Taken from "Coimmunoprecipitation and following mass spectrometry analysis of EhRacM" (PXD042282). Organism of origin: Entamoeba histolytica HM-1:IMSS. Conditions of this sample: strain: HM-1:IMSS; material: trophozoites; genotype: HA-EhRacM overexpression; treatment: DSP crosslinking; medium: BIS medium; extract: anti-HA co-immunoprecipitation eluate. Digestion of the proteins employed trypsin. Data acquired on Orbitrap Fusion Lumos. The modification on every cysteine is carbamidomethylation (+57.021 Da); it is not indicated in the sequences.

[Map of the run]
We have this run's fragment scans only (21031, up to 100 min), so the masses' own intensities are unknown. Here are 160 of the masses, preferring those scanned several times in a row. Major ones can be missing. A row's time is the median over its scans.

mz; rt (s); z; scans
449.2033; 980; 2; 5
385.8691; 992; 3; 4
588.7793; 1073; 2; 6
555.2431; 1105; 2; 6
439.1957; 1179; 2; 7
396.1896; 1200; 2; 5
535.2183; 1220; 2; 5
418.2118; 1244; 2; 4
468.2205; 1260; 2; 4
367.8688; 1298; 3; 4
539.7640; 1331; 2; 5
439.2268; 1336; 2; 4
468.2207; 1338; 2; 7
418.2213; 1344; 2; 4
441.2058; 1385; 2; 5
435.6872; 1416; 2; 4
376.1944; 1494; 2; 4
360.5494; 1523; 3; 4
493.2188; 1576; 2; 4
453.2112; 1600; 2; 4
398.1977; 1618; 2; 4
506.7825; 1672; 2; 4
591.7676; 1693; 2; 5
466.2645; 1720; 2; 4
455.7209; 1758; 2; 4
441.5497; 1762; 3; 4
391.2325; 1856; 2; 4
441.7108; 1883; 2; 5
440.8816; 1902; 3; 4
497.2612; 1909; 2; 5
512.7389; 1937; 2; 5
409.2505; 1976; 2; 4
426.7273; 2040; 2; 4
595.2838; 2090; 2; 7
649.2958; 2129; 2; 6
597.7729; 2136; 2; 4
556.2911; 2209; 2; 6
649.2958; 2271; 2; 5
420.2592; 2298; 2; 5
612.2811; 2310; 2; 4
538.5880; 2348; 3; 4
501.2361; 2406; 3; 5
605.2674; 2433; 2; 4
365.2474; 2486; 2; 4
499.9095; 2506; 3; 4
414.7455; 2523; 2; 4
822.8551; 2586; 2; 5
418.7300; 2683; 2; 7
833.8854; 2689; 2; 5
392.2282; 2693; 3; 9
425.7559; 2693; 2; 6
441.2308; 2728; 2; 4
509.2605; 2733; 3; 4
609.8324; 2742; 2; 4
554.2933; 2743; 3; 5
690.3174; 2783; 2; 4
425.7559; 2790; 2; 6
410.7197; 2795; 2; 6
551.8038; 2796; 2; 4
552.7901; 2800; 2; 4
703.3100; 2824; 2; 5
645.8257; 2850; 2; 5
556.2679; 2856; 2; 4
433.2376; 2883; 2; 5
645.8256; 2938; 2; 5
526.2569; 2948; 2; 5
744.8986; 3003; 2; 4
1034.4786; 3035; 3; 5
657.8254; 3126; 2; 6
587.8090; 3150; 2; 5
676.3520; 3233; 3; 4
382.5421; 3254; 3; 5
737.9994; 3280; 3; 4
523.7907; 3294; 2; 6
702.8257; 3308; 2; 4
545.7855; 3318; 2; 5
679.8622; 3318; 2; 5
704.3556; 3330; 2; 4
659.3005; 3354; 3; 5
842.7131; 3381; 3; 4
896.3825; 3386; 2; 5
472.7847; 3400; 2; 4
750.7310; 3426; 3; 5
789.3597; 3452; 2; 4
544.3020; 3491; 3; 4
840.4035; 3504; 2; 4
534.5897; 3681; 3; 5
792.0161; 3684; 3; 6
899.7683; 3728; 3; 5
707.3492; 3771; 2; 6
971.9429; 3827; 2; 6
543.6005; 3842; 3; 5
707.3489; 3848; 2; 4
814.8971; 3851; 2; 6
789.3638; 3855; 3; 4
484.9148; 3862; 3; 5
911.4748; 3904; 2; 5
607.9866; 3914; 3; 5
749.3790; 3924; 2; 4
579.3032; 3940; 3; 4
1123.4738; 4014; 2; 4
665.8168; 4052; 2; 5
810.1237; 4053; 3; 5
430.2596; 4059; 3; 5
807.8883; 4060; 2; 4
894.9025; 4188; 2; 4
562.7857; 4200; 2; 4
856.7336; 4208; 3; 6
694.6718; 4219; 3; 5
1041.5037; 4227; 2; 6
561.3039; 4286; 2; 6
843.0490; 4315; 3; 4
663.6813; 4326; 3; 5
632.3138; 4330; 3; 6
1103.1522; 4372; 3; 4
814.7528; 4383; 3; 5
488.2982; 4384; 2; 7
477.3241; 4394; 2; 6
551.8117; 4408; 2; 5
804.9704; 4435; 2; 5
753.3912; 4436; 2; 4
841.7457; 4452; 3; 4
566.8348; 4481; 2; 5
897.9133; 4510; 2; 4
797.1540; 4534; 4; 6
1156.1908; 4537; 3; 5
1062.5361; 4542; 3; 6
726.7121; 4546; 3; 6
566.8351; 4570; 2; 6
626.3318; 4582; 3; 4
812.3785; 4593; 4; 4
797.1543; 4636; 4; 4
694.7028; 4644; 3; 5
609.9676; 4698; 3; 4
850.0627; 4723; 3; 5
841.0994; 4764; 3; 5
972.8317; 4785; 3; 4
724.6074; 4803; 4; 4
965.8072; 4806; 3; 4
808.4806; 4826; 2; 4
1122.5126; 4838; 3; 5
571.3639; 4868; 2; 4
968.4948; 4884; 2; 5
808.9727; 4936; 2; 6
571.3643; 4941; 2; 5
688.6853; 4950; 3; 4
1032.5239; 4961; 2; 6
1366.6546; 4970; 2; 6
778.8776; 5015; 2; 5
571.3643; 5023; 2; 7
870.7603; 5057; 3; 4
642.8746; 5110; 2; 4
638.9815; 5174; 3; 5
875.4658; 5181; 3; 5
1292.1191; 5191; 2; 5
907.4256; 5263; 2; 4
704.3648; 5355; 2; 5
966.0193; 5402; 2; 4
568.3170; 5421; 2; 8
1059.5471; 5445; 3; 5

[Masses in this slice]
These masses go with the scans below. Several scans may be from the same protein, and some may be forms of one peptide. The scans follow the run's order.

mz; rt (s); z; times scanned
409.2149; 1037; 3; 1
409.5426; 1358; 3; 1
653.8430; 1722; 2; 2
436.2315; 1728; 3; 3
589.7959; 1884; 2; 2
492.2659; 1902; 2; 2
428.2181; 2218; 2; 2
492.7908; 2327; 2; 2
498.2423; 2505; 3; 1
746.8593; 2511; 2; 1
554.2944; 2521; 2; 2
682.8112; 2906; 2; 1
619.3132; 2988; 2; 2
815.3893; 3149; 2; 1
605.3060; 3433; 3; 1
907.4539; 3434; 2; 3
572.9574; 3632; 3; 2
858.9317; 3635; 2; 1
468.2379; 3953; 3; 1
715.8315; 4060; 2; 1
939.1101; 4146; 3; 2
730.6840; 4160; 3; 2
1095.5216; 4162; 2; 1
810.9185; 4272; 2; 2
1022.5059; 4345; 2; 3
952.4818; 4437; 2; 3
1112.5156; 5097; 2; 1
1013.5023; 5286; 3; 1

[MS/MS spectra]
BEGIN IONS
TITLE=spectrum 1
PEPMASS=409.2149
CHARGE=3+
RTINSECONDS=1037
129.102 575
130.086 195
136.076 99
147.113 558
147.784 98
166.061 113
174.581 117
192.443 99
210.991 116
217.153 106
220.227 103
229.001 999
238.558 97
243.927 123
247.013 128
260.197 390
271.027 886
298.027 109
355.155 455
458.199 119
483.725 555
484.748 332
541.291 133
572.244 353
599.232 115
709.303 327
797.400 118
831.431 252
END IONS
Candidate: GSLHNGREDIK - 99%
Ions assigned: y1-H2O+ (129.102); y1-NH3+ (130.086); y1+ (147.113); y2+ (260.197); internal GRED (458.199); b9++ (483.725); y8++ (484.748); y9++ (541.291); y7+ (831.431)

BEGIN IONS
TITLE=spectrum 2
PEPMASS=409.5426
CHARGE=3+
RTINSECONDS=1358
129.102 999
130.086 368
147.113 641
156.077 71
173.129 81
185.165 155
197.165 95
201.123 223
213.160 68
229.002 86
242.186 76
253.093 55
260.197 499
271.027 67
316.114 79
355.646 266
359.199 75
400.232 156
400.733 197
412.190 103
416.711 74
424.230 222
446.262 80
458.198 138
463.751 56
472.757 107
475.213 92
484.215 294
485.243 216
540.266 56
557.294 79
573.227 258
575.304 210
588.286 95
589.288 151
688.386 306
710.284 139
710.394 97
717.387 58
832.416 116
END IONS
Relative to scan 1, this peptide measures about 0.98 Da heavier. Recurring here: that scan's y1+ and y2+. Shifted by that mass, divided by the ion's charge: that scan's b9++ to 484.215, y7+ to 832.416, y8++ to 485.243.
Candidate: GSLHN[Deamidated]GREDIK - 99%
Ions assigned: y1-H2O+ (129.102); y1-NH3+ (130.086); y1+ (147.113); y2-H2O+ (242.186); y2+ (260.197); y6++ (359.199); y7++ (416.711); internal N[Deamidated]GRE (458.198); b9-H2O++ (475.213); b9++ (484.215); y8++ (485.243); y6+ (717.387); y7+ (832.416)

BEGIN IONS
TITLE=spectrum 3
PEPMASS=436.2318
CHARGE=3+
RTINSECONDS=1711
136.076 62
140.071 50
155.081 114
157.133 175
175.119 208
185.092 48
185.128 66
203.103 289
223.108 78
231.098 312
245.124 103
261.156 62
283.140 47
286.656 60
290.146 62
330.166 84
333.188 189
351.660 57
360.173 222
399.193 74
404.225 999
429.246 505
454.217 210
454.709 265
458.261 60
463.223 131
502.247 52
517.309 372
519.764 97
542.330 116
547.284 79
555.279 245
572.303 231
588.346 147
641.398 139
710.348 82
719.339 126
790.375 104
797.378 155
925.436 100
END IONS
Candidate: KITDNM[Oxidation]AIAASR - 99%
Ions assigned: internal AI-CO (157.133); y1+ (175.119); internal AI (185.128); y2-NH3+ (245.124); b5++ (286.656); y3+ (333.188); b6-NH3++ (351.660); b6++ (360.173); y4+ (404.225); b4+ (458.261); y5+ (517.309); b5-NH3+ (555.279); b5+ (572.303); y6+ (588.346); b6+ (719.339); b7+ (790.375)
Looks chimeric with: TEVIPANK [z=2] - b2+ (231.098); y2+ (261.156); b3+ (330.166); y4+ (429.246); y5+ (542.330); y6+ (641.398)

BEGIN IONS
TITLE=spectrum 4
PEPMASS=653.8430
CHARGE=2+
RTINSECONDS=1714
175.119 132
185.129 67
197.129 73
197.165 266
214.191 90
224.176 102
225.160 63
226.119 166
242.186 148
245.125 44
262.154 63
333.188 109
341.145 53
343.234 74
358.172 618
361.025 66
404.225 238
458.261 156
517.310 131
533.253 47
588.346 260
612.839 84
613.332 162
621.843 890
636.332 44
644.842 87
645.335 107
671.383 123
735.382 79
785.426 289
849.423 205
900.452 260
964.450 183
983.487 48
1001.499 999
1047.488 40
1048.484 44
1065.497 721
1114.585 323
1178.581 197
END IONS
Same neutral mass as scan 3, in a different charge state and at about the same time. Recurring here: scan 3's b4+, y1+, y3+, y4+, y5+ and y6+.
Candidate: KITDNM[Oxidation]AIAASR - 99%
Ions assigned: y1+ (175.119); internal AI (185.129); a2+ (214.191); b2-H2O+ (224.176); b2-NH3+ (225.160); b2+ (242.186); y2-NH3+ (245.125); y2+ (262.154); y3+ (333.188); b3+ (343.234); y4+ (404.225); b4+ (458.261); y5+ (517.310); y10++ (533.253); y6+ (588.346); prec-CH4SO++ (621.843); prec-H2O++ (644.842); prec-NH3++ (645.335); y7-CH4SO+ (671.383); y7+ (735.382); y8-CH4SO+ (785.426); y8+ (849.423); y9-CH4SO+ (900.452); y9+ (964.450); y10-CH4SO+ (1001.499); y10-H2O+ (1047.488); y10-H2O+ 13C (1048.484); y10+ (1065.497); y11-CH4SO+ (1114.585); y11+ (1178.581)

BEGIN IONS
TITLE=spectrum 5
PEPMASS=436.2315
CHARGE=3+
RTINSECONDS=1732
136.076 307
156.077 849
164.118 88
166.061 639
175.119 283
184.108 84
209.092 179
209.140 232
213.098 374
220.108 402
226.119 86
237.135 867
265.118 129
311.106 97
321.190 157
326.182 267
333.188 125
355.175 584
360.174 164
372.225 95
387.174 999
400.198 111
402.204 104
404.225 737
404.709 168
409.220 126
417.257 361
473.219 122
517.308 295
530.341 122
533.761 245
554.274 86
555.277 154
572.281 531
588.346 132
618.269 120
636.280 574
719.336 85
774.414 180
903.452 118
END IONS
The same precursor as scan 3 and at about the same time. Shared peaks include scan 3's b6+, b6++, y1+, y3+, y4+, y5+ and y6+.
Candidate: KITDNM[Oxidation]AIAASR - 90%
Ions assigned: y1+ (175.119); y3+ (333.188); b6++ (360.174); y4+ (404.225); y5+ (517.308); b5-NH3+ (555.277); y6+ (588.346); b6+ (719.336); b8+ (903.452)

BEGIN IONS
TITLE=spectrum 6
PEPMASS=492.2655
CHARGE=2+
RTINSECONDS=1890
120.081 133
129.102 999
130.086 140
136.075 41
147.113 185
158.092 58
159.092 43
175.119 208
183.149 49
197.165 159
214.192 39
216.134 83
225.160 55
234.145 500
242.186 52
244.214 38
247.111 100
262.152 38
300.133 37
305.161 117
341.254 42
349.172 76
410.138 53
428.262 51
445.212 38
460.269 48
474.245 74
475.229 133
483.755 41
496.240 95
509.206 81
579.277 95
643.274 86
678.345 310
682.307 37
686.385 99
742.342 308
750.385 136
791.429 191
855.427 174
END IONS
Candidate: KIVM[Oxidation]FDSK - 99%
Ions assigned: Imm-F (120.081); y1-H2O+ (129.102); y1-NH3+ (130.086); y1+ (147.113); a2+ (214.192); y2-H2O+ (216.134); b2-NH3+ (225.160); y2+ (234.145); b2+ (242.186); internal VM[Oxidation] (247.111); b3+ (341.254); y3+ (349.172); internal M[Oxidation]FD (410.138); prec-CH4SO++ (460.269); prec-NH3++ (483.755); y4+ (496.240); internal VM[Oxidation]FD (509.206); y5-CH4SO+ (579.277); y5+ (643.274); y6-CH4SO+ (678.345); b6-CH4SO+ (686.385); y6+ (742.342); b6+ (750.385); y7-CH4SO+ (791.429); y7+ (855.427)

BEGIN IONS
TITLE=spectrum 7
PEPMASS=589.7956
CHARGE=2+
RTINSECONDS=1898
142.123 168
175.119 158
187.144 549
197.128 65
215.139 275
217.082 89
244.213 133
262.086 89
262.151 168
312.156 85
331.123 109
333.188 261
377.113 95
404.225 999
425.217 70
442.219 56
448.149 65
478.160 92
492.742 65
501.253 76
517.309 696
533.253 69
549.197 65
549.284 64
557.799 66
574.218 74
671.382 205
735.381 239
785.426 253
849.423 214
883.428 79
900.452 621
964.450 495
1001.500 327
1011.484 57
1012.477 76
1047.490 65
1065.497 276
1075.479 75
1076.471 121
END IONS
Against scan 4, this peptide measures about 128.09 Da lighter. Recurring here: scan 4's y3+, y4+, y5+, y7+, y8+, y9+, y10+ and y10++. Moved by the same mass: scan 4's b3+ to 215.139 (b2+ here).
Candidate: ITDNM[Oxidation]AIAASR - 99%
Ions assigned: y1+ (175.119); a2+ (187.144); b2-H2O+ (197.128); b2+ (215.139); internal TD (217.082); internal NM[Oxidation] (262.086); y2+ (262.151); b3-H2O+ (312.156); internal TDN (331.123); y3+ (333.188); internal DNM[Oxidation] (377.113); y4+ (404.225); y8++ (425.217); internal DNM[Oxidation]A (448.149); internal TDNM[Oxidation] (478.160); y10-CH4SO++ (501.253); y5+ (517.309); y10++ (533.253); prec-CH4SO++ (557.799); b5-NH3+ (574.218); y7-CH4SO+ (671.382); y7+ (735.381); y8-CH4SO+ (785.426); y8+ (849.423); y9-CH4SO+ (900.452); y9+ (964.450); y10-CH4SO+ (1001.500); y10-H2O+ (1047.490); y10+ (1065.497)

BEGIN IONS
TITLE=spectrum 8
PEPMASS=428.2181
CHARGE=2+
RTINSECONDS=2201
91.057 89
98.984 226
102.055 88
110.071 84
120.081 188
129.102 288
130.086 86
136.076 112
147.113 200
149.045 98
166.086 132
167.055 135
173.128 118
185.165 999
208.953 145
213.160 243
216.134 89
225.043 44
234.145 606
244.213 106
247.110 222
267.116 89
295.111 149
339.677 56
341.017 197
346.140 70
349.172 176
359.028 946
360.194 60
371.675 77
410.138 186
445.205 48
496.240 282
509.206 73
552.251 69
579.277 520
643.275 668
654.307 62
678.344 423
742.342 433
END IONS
Against scan 6, this peptide measures about 128.09 Da lighter. Recurring here: that scan's y1+, y2+, y3+, y4+, y5+ and y6+. Shifted by that mass: that scan's b3+ to 213.160 (b2+ here).
Candidate: IVM[Oxidation]FDSK - 99%
Ions assigned: Imm-F (120.081); y1-H2O+ (129.102); y1-NH3+ (130.086); y1+ (147.113); a2+ (185.165); b2+ (213.160); y2-H2O+ (216.134); y2+ (234.145); internal VM[Oxidation] (247.110); internal M[Oxidation]F-CO (267.116); internal M[Oxidation]F (295.111); y6-CH4SO++ (339.677); y3+ (349.172); b3+ (360.194); y6++ (371.675); internal M[Oxidation]FD (410.138); y4+ (496.240); internal VM[Oxidation]FD (509.206); y5-CH4SO+ (579.277); y5+ (643.275); y6-CH4SO+ (678.344); y6+ (742.342)

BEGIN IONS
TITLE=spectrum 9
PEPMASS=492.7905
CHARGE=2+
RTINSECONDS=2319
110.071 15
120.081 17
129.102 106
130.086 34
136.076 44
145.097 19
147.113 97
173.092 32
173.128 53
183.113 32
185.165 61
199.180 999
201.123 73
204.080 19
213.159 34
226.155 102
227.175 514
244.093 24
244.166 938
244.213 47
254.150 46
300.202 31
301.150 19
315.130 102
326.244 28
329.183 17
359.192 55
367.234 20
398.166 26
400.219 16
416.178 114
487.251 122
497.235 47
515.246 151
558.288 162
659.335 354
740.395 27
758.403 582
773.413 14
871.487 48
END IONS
Candidate: LIVTAGADPK - 99%
Ions assigned: y1-H2O+ (129.102); y1-NH3+ (130.086); internal TA-CO (145.097); y1+ (147.113); internal TA (173.092); internal VT-CO (173.128); internal VT-H2O (183.113); internal IV-CO (185.165); a2+ (199.180); internal VT (201.123); internal IV (213.159); y2-H2O+ (226.155); b2+ (227.175); internal GAD (244.093); y2+ (244.166); internal TAGA (301.150); internal AGAD (315.130); b3+ (326.244); internal VTAG (329.183); y3+ (359.192); y5+ (487.251); y6+ (558.288); y7+ (659.335); y8-H2O+ (740.395); y8+ (758.403); y9+ (871.487)

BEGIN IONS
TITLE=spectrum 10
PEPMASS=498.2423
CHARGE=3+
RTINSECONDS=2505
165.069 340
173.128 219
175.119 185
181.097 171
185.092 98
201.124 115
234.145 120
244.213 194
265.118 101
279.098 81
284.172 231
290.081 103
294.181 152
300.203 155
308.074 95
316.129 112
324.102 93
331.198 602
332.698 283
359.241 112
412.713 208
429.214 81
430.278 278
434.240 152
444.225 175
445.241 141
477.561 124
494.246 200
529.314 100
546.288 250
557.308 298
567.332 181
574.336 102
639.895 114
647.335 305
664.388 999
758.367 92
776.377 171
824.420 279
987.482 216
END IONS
Candidate: KWEICETTNPSK - 99%
Ions assigned: y2+ (234.145); y3+ (331.198); internal WEI (429.214); b3+ (444.225); y4+ (445.241); a4+ (529.314); y5+ (546.288); b4+ (557.308); y6+ (647.335); y7-H2O+ (758.367); y7+ (776.377)

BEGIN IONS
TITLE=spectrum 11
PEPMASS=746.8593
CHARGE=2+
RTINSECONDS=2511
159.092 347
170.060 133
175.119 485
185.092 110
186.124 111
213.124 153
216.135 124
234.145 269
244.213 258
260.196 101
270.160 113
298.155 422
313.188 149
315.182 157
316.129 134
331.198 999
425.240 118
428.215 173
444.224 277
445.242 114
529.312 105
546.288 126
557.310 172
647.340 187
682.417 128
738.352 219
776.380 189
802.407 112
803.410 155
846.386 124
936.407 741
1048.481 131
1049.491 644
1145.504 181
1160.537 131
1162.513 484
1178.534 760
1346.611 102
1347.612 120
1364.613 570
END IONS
Same neutral mass as scan 10, at another charge and at about the same time. Shared peaks include that scan's b3+, b4+, y2+, y3+, y4+, y5+, y6+ and y7+.
Candidate: KWEICETTNPSK - 99%
Ions assigned: Imm-W (159.092); internal PS (185.092); y2-H2O+ (216.135); y2+ (234.145); b2-NH3+ (298.155); y3-H2O+ (313.188); b2+ (315.182); internal WE (316.129); y3+ (331.198); y4-NH3+ (428.215); b3+ (444.224); y4+ (445.242); a4+ (529.312); y5+ (546.288); b4+ (557.310); y6+ (647.340); prec-NH3++ (738.352); y7+ (776.380); b6+ (846.386); y8+ (936.407); b8+ (1048.481); y9+ (1049.491); b9-NH3+ (1145.504); y10-H2O+ (1160.537); b9+ (1162.513); y10+ (1178.534); b11+ (1346.611); y11-NH3+ (1347.612); y11+ (1364.613)

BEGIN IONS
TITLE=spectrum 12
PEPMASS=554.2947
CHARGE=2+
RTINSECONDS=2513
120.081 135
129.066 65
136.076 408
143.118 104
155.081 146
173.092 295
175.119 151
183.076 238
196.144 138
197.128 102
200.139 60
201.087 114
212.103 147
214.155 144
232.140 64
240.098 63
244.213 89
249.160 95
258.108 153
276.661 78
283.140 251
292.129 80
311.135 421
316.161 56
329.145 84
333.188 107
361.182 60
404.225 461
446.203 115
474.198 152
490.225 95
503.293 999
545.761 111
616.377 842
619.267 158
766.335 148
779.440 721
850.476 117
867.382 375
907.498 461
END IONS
Candidate: EAGAYIVATGR - 99%
Ions assigned: internal AG (129.066); Imm-Y (136.076); a2+ (173.092); y1+ (175.119); b2-H2O+ (183.076); b2+ (201.087); y2+ (232.140); b3-H2O+ (240.098); b3+ (258.108); internal GAY (292.129); b4-H2O+ (311.135); y3-NH3+ (316.161); b4+ (329.145); y3+ (333.188); y4+ (404.225); b5-H2O+ (474.198); y5+ (503.293); y6+ (616.377); y7+ (779.440); y8+ (850.476); y9+ (907.498)
Looks chimeric with: QITFEEGER [z=2] - y3+ (361.182); y4+ (490.225); y5+ (619.267); y6+ (766.335); y7+ (867.382)

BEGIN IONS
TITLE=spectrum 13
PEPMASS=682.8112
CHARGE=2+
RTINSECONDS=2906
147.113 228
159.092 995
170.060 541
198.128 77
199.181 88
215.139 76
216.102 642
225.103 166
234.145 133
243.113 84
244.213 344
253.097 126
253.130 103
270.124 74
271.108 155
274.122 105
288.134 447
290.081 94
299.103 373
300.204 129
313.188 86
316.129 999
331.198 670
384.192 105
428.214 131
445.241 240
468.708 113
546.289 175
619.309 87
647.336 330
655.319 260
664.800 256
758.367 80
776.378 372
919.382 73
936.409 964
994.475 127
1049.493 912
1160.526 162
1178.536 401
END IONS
Compared with scan 11, the neutral mass is about 128.10 Da lighter. Shared peaks include scan 11's y3+, y4+, y5+, y6+, y7+, y8+, y9+ and y10+. Moved by the same mass: scan 11's b3+ to 316.129 (b2+ here).
Candidate: WEICETTNPSK - 99%
Ions assigned: y1+ (147.113); Imm-W (159.092); y2+ (234.145); internal IC (274.122); a2+ (288.134); internal CE (290.081); y3-H2O+ (313.188); b2+ (316.129); y3+ (331.198); y4-NH3+ (428.214); y4+ (445.241); y8++ (468.708); y5+ (546.289); y6+ (647.336); y7-H2O+ (758.367); y7+ (776.378); y8-NH3+ (919.382); y8+ (936.409); y9+ (1049.493); y10-H2O+ (1160.526); y10+ (1178.536)

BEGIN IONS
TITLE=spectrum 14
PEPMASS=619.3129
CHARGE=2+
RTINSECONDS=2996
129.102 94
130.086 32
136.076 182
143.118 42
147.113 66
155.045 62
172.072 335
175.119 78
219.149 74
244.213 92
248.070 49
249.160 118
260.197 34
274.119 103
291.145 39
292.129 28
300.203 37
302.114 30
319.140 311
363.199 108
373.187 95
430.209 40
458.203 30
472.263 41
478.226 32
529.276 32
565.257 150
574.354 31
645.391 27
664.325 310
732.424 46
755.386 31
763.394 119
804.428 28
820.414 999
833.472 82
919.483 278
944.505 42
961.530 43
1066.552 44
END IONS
Candidate: GNFVGVVSDSTR - 99%
Ions assigned: b2-NH3+ (155.045); b2+ (172.072); y1+ (175.119); a3+ (291.145); b3-NH3+ (302.114); b3+ (319.140); y3+ (363.199); b5-NH3+ (458.203); y4+ (478.226); y5+ (565.257); y6+ (664.325); y7+ (763.394); y8+ (820.414); y9+ (919.483); y10+ (1066.552)

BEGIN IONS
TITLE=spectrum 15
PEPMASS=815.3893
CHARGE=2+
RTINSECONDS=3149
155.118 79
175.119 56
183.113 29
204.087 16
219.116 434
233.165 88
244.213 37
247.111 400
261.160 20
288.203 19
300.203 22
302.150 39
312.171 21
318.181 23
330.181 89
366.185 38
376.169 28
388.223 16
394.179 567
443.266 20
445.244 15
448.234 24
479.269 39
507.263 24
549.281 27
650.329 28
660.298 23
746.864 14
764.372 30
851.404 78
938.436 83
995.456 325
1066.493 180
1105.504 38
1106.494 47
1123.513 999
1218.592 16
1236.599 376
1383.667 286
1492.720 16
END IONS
Candidate: M[Oxidation]VFIGAGSSNTTCLR - 99%
Ions assigned: y1+ (175.119); b2-CH4SO+ (183.113); a2+ (219.116); internal FI-CO (233.165); b2+ (247.111); internal FI (261.160); y2+ (288.203); internal FIG (318.181); b3-CH4SO+ (330.181); a3+ (366.185); b3-H2O+ (376.169); b3+ (394.179); b4-CH4SO+ (443.266); y3+ (448.234); a4+ (479.269); b4+ (507.263); y4+ (549.281); y5+ (650.329); y6+ (764.372); y7+ (851.404); y8+ (938.436); y9+ (995.456); y10+ (1066.493); y11-H2O+ (1105.504); y11-NH3+ (1106.494); y11+ (1123.513); y12-H2O+ (1218.592); y12+ (1236.599); y13+ (1383.667)

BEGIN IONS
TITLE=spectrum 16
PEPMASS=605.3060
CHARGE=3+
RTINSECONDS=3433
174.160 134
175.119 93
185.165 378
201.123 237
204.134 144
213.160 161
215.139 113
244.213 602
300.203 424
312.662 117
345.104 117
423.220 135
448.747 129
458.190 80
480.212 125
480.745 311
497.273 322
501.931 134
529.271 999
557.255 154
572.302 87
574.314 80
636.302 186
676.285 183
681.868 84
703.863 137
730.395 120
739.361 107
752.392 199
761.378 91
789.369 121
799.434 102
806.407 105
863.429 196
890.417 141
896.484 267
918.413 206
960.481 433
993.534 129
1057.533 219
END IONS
Candidate: VLGDGDVTPPGGLGVM[Oxidation]EGK - 99%
Ions assigned: a2+ (185.165); internal VT (201.123); y2+ (204.134); b2+ (213.160); internal GDGD (345.104); y10-CH4SO++ (448.747); y4+ (480.212); y10++ (480.745); y11-CH4SO++ (497.273); y11++ (529.271); b6+ (557.255); y6-CH4SO+ (572.302); y6+ (636.302); b8-H2O+ (739.361); y9-CH4SO+ (799.434); y8+ (806.407); y9+ (863.429); y10-CH4SO+ (896.484); y10+ (960.481); y11-CH4SO+ (993.534); y11+ (1057.533)

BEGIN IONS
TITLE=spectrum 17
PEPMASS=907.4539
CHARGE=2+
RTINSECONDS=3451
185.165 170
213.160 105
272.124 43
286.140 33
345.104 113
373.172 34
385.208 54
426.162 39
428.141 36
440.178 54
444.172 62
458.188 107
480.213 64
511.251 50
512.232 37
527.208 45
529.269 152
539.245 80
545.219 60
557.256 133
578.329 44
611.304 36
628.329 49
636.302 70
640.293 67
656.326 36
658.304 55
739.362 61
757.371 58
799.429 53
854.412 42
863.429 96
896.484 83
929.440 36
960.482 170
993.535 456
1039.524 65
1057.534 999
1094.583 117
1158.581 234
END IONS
The same neutral mass as scan 16, in a different charge state and at about the same time. Shared peaks include that scan's b2+, b6+, y4+, y6+, y9+, y10+, y11+ and y11++.
Candidate: VLGDGDVTPPGGLGVM[Oxidation]EGK - 99%
Ions assigned: a2+ (185.165); b2+ (213.160); internal GDV (272.124); internal LGD (286.140); internal GDGD (345.104); internal GDVT (373.172); b4+ (385.208); y4+ (480.213); y11++ (529.269); b6-H2O+ (539.245); b6+ (557.256); a7+ (628.329); y6+ (636.302); b7+ (656.326); b8-H2O+ (739.362); b8+ (757.371); y9-CH4SO+ (799.429); y9+ (863.429); y10-CH4SO+ (896.484); y10+ (960.482); y11-CH4SO+ (993.535); y11-H2O+ (1039.524); y11+ (1057.534); y12-CH4SO+ (1094.583); y12+ (1158.581)

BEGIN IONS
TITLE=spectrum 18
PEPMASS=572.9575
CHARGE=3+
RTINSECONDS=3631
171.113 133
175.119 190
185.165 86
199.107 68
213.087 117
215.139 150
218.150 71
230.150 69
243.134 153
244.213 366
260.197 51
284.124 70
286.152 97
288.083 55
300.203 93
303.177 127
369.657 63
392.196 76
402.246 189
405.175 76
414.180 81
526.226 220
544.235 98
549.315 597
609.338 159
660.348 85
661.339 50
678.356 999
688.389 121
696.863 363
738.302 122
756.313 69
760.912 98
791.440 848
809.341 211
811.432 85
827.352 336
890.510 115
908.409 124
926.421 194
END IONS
Candidate: EGKNDPDAVIEFVQR - 99%
Ions assigned: internal AV (171.113); y1+ (175.119); internal DP (213.087); internal IE-CO (215.139); internal IE (243.134); internal PDA (284.124); y2-NH3+ (286.152); y2+ (303.177); b7-H2O++ (369.657); y3+ (402.246); b8-H2O++ (405.175); b8++ (414.180); b5-H2O+ (526.226); b5+ (544.235); y4+ (549.315); y5-H2O+ (660.348); y5+ (678.356); b7-H2O+ (738.302); b7+ (756.313); y6+ (791.440); b8-H2O+ (809.341); b8+ (827.352); y7+ (890.510); b9-H2O+ (908.409); b9+ (926.421)

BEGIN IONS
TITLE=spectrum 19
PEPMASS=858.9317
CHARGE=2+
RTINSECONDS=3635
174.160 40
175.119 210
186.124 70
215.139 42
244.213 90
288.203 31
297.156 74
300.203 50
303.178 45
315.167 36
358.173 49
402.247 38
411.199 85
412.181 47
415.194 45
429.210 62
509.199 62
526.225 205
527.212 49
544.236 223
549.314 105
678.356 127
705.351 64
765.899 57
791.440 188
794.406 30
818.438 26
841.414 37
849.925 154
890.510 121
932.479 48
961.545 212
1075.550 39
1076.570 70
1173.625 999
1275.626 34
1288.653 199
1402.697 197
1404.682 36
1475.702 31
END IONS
Same neutral mass as scan 18, at another charge and at about the same time. The peaks in common include scan 18's b5+, y1+, y2+, y3+, y4+, y5+, y6+ and y7+.
Candidate: EGKNDPDAVIEFVQR - 99%
Ions assigned: y1+ (175.119); internal GK (186.124); b3-H2O+ (297.156); y2+ (303.178); b3+ (315.167); internal KND (358.173); y3+ (402.247); b4-H2O+ (411.199); b4-NH3+ (412.181); internal GKND (415.194); b4+ (429.210); b5-H2O+ (526.225); b5-NH3+ (527.212); b5+ (544.236); y4+ (549.314); y5+ (678.356); y13++ (765.899); y6+ (791.440); y14++ (794.406); prec-H2O++ (849.925); y7+ (890.510); y8+ (961.545); y9+ (1076.570); y10+ (1173.625); y11+ (1288.653); y12+ (1402.697)

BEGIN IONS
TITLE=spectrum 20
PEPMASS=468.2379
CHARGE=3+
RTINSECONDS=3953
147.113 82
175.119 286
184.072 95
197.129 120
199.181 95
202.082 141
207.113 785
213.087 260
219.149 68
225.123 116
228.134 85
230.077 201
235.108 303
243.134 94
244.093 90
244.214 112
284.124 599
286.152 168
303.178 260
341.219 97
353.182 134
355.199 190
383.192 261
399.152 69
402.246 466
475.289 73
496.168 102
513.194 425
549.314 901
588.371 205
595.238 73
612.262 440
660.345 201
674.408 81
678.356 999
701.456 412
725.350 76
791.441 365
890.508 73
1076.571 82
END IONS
Compared with scan 19, this peptide measures about 314.16 Da lighter. The peaks in common include that scan's y1+, y2+, y3+, y4+, y5+, y6+, y7+ and y9+. Moved by the same mass: scan 19's b5+ to 230.077 (b2+ here).
Candidate: NDPDAVIEFVQR - 99%
Ions assigned: y1+ (175.119); a2+ (202.082); internal DP (213.087); internal IE-H2O (225.123); internal VQ (228.134); b2+ (230.077); internal IE (243.134); internal PDA (284.124); y2-NH3+ (286.152); y2+ (303.178); internal PDAV (383.192); internal DPDA (399.152); y3+ (402.246); b5-NH3+ (496.168); b5+ (513.194); y4+ (549.314); b6-NH3+ (595.238); b6+ (612.262); y5-H2O+ (660.345); y5+ (678.356); b7+ (725.350); y6+ (791.441); y7+ (890.508); y9+ (1076.571)

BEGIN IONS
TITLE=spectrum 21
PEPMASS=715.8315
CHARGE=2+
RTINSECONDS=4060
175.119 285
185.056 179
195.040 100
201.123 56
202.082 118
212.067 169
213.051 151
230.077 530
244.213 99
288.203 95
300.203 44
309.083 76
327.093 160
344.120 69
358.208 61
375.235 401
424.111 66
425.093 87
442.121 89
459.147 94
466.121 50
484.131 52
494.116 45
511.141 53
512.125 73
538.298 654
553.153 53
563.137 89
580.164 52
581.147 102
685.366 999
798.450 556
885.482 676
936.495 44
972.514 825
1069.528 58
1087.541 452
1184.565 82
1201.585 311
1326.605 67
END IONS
Candidate: DNNDSSLFYSLR - 99%
Ions assigned: y1+ (175.119); internal SL (201.123); a2+ (202.082); b2-H2O+ (212.067); b2-NH3+ (213.051); b2+ (230.077); y2+ (288.203); b3-NH3+ (327.093); b3+ (344.120); y3-NH3+ (358.208); y3+ (375.235); b4-NH3+ (442.121); b4+ (459.147); y4+ (538.298); y5+ (685.366); y6+ (798.450); y7+ (885.482); y8+ (972.514); y9-H2O+ (1069.528); y9+ (1087.541); y10-NH3+ (1184.565); y10+ (1201.585)

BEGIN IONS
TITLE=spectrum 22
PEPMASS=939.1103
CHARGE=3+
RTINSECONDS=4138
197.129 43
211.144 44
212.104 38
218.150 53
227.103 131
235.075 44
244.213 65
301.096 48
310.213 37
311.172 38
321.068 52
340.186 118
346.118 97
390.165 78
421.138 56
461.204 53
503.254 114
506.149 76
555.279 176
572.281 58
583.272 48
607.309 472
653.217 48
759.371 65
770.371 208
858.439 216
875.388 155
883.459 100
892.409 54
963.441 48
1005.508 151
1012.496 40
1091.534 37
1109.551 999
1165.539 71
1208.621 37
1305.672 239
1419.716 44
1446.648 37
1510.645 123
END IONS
Candidate: SM[Oxidation]GEKPIVFCCANPVPEIYPYEAK - 99%
Ions assigned: internal PV (197.129); internal PI (211.144); internal NP (212.104); y2+ (218.150); internal PE (227.103); b2+ (235.075); internal PIV (310.213); internal NPV (311.172); internal CC (321.068); internal PEI (340.186); internal CAN (346.118); internal PYE (390.165); b4+ (421.138); internal PYEA (461.204); b9++ (503.254); internal CCAN (506.149); y9++ (555.279); b10++ (583.272); y5+ (607.309); b7+ (759.371); y6+ (770.371); b8+ (858.439); y7+ (883.459); b9+ (1005.508); y8+ (1012.496); y9-H2O+ (1091.534); y9+ (1109.551); b10+ (1165.539); y10+ (1208.621); y11+ (1305.672); y12+ (1419.716); b13-CH4SO+ (1446.648); b13+ (1510.645)

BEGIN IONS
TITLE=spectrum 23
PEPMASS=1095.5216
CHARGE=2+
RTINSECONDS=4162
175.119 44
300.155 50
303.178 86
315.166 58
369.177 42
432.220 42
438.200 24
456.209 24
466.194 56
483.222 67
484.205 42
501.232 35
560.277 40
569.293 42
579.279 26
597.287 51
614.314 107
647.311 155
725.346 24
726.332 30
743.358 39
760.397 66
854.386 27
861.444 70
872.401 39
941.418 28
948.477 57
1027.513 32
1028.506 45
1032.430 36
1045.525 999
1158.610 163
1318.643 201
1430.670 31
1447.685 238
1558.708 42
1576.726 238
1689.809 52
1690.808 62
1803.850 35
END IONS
Candidate: ADLSNLEECLPSTLSQEQR - 99%
Ions assigned: y1+ (175.119); b3+ (300.155); y2+ (303.178); internal LSN (315.166); b4-H2O+ (369.177); y3+ (432.220); b5-H2O+ (483.222); b5-NH3+ (484.205); b5+ (501.232); y4+ (560.277); b6-NH3+ (597.287); b6+ (614.314); y5+ (647.311); b7-H2O+ (725.346); b7-NH3+ (726.332); b7+ (743.358); y6+ (760.397); b8-H2O+ (854.386); y7+ (861.444); b8+ (872.401); y8+ (948.477); y9-H2O+ (1027.513); y9-NH3+ (1028.506); b9+ (1032.430); y9+ (1045.525); y10+ (1158.610); y11+ (1318.643); y12+ (1447.685); y13-H2O+ (1558.708); y13+ (1576.726); y14+ (1689.809); y14+ 13C (1690.808); y15+ (1803.850)

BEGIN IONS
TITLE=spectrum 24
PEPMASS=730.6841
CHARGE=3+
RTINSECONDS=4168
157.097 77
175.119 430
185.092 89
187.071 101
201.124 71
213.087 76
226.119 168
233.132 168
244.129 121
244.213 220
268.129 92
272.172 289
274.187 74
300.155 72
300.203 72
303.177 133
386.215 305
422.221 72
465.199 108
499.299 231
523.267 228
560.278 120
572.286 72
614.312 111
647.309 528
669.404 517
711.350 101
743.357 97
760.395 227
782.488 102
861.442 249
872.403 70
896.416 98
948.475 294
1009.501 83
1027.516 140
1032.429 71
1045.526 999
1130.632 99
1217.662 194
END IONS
The same neutral mass as scan 23, at another charge and at about the same time. Shared peaks include that scan's y1+, y2+, y4+, y5+, y6+, y7+, y8+ and y9+.
Candidate: ADLSNLEECLPSTLSQEQR - 99%
Ions assigned: internal PS-CO (157.097); y1+ (175.119); internal PS (185.092); b2+ (187.071); internal LS (201.124); b3+ (300.155); y2+ (303.177); y7-H2O++ (422.221); y9++ (523.267); y4+ (560.278); b6+ (614.312); y5+ (647.309); b7+ (743.357); y6+ (760.395); y7+ (861.442); b8+ (872.403); y8+ (948.475); y9-H2O+ (1027.516); b9+ (1032.429); y9+ (1045.526)

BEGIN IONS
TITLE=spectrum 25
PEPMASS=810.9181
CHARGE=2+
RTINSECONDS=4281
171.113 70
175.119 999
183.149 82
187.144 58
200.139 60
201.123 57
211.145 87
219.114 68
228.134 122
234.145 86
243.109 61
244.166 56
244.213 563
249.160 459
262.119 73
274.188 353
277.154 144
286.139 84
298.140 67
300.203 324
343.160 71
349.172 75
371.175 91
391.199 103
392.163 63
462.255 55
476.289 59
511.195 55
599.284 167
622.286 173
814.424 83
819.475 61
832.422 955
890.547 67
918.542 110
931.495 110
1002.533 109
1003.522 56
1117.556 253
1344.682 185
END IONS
Candidate: YLGGIDAVPICIDSK - 99%
Ions assigned: internal LG (171.113); internal PI-CO (183.149); internal PI (211.145); internal LGG (228.134); y2+ (234.145); a2+ (249.160); b2+ (277.154); internal GID (286.139); internal GGID (343.160); y3+ (349.172); internal PIC (371.175); b4+ (391.199); y4+ (462.255); internal PICID (599.284); y5+ (622.286); y7+ (832.422); y8+ (931.495); y9+ (1002.533); y10+ (1117.556); y13+ (1344.682)

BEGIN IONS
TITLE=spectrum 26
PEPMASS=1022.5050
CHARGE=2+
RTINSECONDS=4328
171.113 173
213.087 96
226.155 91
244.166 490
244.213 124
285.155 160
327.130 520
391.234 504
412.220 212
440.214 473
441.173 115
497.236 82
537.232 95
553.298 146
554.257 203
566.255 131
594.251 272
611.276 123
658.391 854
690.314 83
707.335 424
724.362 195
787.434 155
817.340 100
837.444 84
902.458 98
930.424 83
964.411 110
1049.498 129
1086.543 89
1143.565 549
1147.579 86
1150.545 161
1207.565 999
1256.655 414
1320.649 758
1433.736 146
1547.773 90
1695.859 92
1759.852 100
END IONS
Candidate: GINPDNIIGTM[Oxidation]DEPGIFPK - 99%
Ions assigned: b2+ (171.113); internal PD (213.087); y2-H2O+ (226.155); y2+ (244.166); b3+ (285.155); internal NPD (327.130); y3+ (391.234); internal INPD (440.214); internal NPDN (441.173); b5+ (497.236); internal PDNII (553.298); b6-NH3+ (594.251); b6+ (611.276); y6+ (658.391); b7-NH3+ (707.335); b7+ (724.362); y7+ (787.434); b8+ (837.444); y8+ (902.458); y9+ (1049.498); y10-CH4SO+ (1086.543); y11-CH4SO+ (1143.565); y10+ (1150.545); y11+ (1207.565); y12-CH4SO+ (1256.655); y12+ (1320.649); y13+ (1433.736); y14+ (1547.773); y16-CH4SO+ (1695.859); y16+ (1759.852)

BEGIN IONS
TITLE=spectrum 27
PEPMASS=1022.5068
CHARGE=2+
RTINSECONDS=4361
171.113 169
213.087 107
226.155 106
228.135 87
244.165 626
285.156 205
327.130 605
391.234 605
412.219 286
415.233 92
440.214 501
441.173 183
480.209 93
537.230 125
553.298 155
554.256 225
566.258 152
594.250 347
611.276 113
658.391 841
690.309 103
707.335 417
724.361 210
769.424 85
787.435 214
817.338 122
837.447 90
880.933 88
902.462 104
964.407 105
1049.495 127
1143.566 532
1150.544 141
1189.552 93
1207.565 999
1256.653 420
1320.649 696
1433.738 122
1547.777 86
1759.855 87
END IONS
Same precursor as scan 26. Recurring here: that scan's y8+, y9+, y10+, y11+, y12+, y13+, y14+ and y16+.
Candidate: GINPDNIIGTM[Oxidation]DEPGIFPK - 99%
Ions assigned: b2+ (171.113); internal PD (213.087); y2-H2O+ (226.155); internal IN (228.135); y2+ (244.165); b3+ (285.156); internal NPD (327.130); y3+ (391.234); internal PGIF (415.233); internal INPD (440.214); internal NPDN (441.173); b5-NH3+ (480.209); internal PDNII (553.298); b6-NH3+ (594.250); b6+ (611.276); y6+ (658.391); b7-NH3+ (707.335); b7+ (724.361); y7-H2O+ (769.424); y7+ (787.435); b8+ (837.447); y8+ (902.462); y9+ (1049.495); y11-CH4SO+ (1143.566); y10+ (1150.544); y11-H2O+ (1189.552); y11+ (1207.565); y12-CH4SO+ (1256.653); y12+ (1320.649); y13+ (1433.738); y14+ (1547.777); y16+ (1759.855)

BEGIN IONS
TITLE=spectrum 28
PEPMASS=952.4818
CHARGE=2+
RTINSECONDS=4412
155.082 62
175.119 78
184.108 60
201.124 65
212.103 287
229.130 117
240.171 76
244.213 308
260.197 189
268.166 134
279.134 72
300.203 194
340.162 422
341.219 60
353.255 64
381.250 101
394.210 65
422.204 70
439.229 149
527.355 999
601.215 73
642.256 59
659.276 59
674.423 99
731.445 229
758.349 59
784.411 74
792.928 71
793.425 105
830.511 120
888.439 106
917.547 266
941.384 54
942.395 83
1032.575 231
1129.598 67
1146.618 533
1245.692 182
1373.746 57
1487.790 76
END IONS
Candidate: GDFPNQVNN[Deamidated]SVGFPGILK - 98%
Ions assigned: internal PG (155.082); internal PN-CO (184.108); internal PN (212.103); y2+ (260.197); internal PGI (268.166); internal PNQ (340.162); internal PGIL (381.250); internal PNQV (439.229); y5+ (527.355); b6-NH3+ (642.256); b6+ (659.276); y6+ (674.423); y7+ (731.445); b7+ (758.349); y15-NH3++ (784.411); y15++ (792.928); y15++ 13C (793.425); y8+ (830.511); y9+ (917.547); y10+ (1032.575); y11-NH3+ (1129.598); y11+ (1146.618); y12+ (1245.692); y13+ (1373.746); y14+ (1487.790)

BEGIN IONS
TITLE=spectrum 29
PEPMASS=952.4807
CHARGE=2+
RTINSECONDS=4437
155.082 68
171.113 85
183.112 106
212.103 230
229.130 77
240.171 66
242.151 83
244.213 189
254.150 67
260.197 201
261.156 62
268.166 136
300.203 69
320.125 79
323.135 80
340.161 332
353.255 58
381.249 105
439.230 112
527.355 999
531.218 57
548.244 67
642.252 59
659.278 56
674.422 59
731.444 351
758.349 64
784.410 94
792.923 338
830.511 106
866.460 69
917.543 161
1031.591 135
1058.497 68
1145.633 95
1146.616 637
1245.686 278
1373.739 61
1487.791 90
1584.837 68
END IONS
Same precursor as scan 28 and at about the same time. A modification may sit on another residue here, which would move the fragments between the two sites. Recurring here: scan 28's y7+, y8+, y9+, y11+, y12+, y13+, y14+ and y15++.
Candidate: GDFPNQVN[Deamidated]NSVGFPGILK - 95%
Ions assigned: internal PG (155.082); internal GI (171.113); internal PN (212.103); y2+ (260.197); internal PGI (268.166); b3+ (320.125); internal PNQ (340.161); internal PGIL (381.249); internal PNQV (439.230); y5+ (527.355); b5+ (531.218); b6-NH3+ (642.252); b6+ (659.278); y6+ (674.422); y7+ (731.444); b7+ (758.349); y15-NH3++ (784.410); y15++ (792.923); y8+ (830.511); y16++ (866.460); y9+ (917.543); y10+ (1031.591); y11+ (1146.616); y12+ (1245.686); y13+ (1373.739); y14+ (1487.791); y15+ (1584.837)

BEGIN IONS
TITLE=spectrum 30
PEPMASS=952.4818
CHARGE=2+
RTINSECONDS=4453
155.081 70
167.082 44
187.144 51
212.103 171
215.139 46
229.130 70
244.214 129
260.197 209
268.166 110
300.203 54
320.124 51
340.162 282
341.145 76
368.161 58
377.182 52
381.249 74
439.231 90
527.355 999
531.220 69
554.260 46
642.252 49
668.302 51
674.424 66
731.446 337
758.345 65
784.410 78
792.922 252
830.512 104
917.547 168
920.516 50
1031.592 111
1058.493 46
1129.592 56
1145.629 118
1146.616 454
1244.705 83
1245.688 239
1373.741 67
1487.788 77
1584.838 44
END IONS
The same precursor as scan 28. A modification may sit on another residue here, which would move the fragments between the two sites. Recurring here: that scan's y7+, y8+, y9+, y11+, y12+, y13+, y14+ and y15++.
Candidate: GDFPNQVN[Deamidated]NSVGFPGILK - 90%; else GDFPNQVNN[Deamidated]SVGFPGILK - 5%
The doubt is over which residue is modified.
Ions assigned, taking the likeliest candidate: internal PG (155.081); internal PN (212.103); y2+ (260.197); internal PGI (268.166); b3+ (320.124); internal PNQ (340.162); internal PGIL (381.249); internal PNQV (439.231); y5+ (527.355); b5+ (531.220); internal PNQVN[Deamidated] (554.260); b6-NH3+ (642.252); internal PNQVN[Deamidated]N (668.302); y6+ (674.424); y7+ (731.446); b7+ (758.345); y15-NH3++ (784.410); y15++ (792.922); y8+ (830.512); y9+ (917.547); y10+ (1031.592); y11-NH3+ (1129.592); y11+ (1146.616); y12+ (1245.688); y13+ (1373.741); y14+ (1487.788); y15+ (1584.838)

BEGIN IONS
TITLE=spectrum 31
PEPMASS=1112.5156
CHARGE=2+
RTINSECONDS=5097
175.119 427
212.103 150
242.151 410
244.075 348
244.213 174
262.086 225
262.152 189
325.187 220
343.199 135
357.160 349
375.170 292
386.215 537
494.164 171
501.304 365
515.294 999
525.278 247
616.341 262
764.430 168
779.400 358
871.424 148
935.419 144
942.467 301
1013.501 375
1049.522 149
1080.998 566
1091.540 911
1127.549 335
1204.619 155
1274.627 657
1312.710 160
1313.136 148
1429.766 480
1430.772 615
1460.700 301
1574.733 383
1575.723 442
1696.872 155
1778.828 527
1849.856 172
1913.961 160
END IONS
Candidate: CTLAGFNWFNAYYTPGVSR - 99%
Ions assigned: y1+ (175.119); internal LAG (242.151); b2-H2O+ (244.075); b2+ (262.086); y2+ (262.152); internal TLAG (343.199); b3-H2O+ (357.160); b3+ (375.170); y5+ (515.294); y6+ (616.341); y7+ (779.400); y8+ (942.467); y9+ (1013.501); y10+ (1127.549); y11+ (1274.627); y12+ (1460.700); y13+ (1574.733); y15+ (1778.828); y16+ (1849.856)

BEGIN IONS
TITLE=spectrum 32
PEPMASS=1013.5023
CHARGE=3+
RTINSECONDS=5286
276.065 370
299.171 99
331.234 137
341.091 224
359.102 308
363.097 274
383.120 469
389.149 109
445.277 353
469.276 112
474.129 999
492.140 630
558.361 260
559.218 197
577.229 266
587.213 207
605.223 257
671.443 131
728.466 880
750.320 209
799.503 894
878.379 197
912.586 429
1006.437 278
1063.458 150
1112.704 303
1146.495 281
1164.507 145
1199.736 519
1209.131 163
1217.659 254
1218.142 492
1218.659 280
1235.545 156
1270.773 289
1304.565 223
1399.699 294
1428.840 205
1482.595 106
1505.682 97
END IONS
Candidate: ESCDIPVWHDDQQGTASVTLAGLLNALK - 99%
Ions assigned: internal CD (276.065); internal LNA (299.171); y3+ (331.234); b3-H2O+ (359.102); internal SCD (363.097); internal CDI (389.149); y4+ (445.277); b4-H2O+ (474.129); b4+ (492.140); y5+ (558.361); a5+ (577.229); b5-H2O+ (587.213); b5+ (605.223); y6+ (671.443); y7+ (728.466); internal PVWHDD (750.320); y8+ (799.503); y9+ (912.586); y11+ (1112.704); y12+ (1199.736); y23-NH3++ (1209.131); y13+ (1270.773); y15+ (1428.840); b12+ (1482.595)

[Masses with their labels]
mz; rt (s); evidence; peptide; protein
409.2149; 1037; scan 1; GSLHNGREDIK; Malic enzyme, putative (A0A8U0WNY6)
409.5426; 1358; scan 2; GSLHN[Deamidated]GREDIK; Malic enzyme, putative (A0A8U0WNY6)
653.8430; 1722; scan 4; KITDNM[Oxidation]AIAASR; Malic enzyme, putative (A0A8U0WNY6)
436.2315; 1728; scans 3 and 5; KITDNM[Oxidation]AIAASR; Malic enzyme, putative (A0A8U0WNY6)
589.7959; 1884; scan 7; ITDNM[Oxidation]AIAASR; Malic enzyme, putative (A0A8U0WNY6)
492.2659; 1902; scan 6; KIVM[Oxidation]FDSK; Malic enzyme, putative (A0A8U0WNY6)
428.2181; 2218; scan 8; IVM[Oxidation]FDSK; Malic enzyme, putative (A0A8U0WNY6)
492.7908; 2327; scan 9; LIVTAGADPK; Malic enzyme, putative (A0A8U0WNY6)
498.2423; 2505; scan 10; KWEICETTNPSK; Malic enzyme, putative (A0A8U0WNY6)
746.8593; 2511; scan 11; KWEICETTNPSK; Malic enzyme, putative (A0A8U0WNY6)
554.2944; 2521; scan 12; EAGAYIVATGR; Malic enzyme, putative (A0A8U0WNY6)
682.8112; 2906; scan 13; WEICETTNPSK; Malic enzyme, putative (A0A8U0WNY6)
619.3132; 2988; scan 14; GNFVGVVSDSTR; Malic enzyme, putative (A0A8U0WNY6)
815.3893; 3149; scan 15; M[Oxidation]VFIGAGSSNTTCLR; Malic enzyme, putative (A0A8U0WNY6)
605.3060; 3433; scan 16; VLGDGDVTPPGGLGVM[Oxidation]EGK; Malic enzyme, putative (A0A8U0WNY6)
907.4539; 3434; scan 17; VLGDGDVTPPGGLGVM[Oxidation]EGK; Malic enzyme, putative (A0A8U0WNY6)
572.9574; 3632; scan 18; EGKNDPDAVIEFVQR; Malic enzyme, putative (A0A8U0WNY6)
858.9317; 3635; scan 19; EGKNDPDAVIEFVQR; Malic enzyme, putative (A0A8U0WNY6)
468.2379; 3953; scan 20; NDPDAVIEFVQR; Malic enzyme, putative (A0A8U0WNY6)
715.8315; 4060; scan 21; DNNDSSLFYSLR; Malic enzyme, putative (A0A8U0WNY6)
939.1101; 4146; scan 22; SM[Oxidation]GEKPIVFCCANPVPEIYPYEAK; Malic enzyme, putative (A0A8U0WNY6)
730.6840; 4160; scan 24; ADLSNLEECLPSTLSQEQR; Malic enzyme, putative (A0A8U0WNY6)
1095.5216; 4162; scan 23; ADLSNLEECLPSTLSQEQR; Malic enzyme, putative (A0A8U0WNY6)
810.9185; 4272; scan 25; YLGGIDAVPICIDSK; Malic enzyme, putative (A0A8U0WNY6)
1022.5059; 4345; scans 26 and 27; GINPDNIIGTM[Oxidation]DEPGIFPK; Malic enzyme, putative (A0A8U0WNY6)
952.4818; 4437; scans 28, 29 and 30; GDFPNQVNN[Deamidated]SVGFPGILK; Malic enzyme, putative (A0A8U0WNY6)
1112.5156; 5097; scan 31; CTLAGFNWFNAYYTPGVSR; Malic enzyme, putative (A0A8U0WNY6)
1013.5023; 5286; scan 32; ESCDIPVWHDDQQGTASVTLAGLLNALK; Malic enzyme, putative (A0A8U0WNY6)

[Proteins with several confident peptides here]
- Scans 1, 2, 3, 4, 5, 6, 7, 8, 9, 10, 11, 12, 13, 14, 15, 16, 17, 18, 19, 20, 21, 22, 23, 24, 25, 26, 27, 28, 29, 30, 31 and 32: 22 peptides of Malic enzyme, putative (EHI_044970, A0A8U0WNY6). These scans cover residues 6-24, 53-71, 78-120, 126-140, 143-157, 184-211, 222-265, 273-284, 316-368, 377-388 and 398-416 of its 487 residues.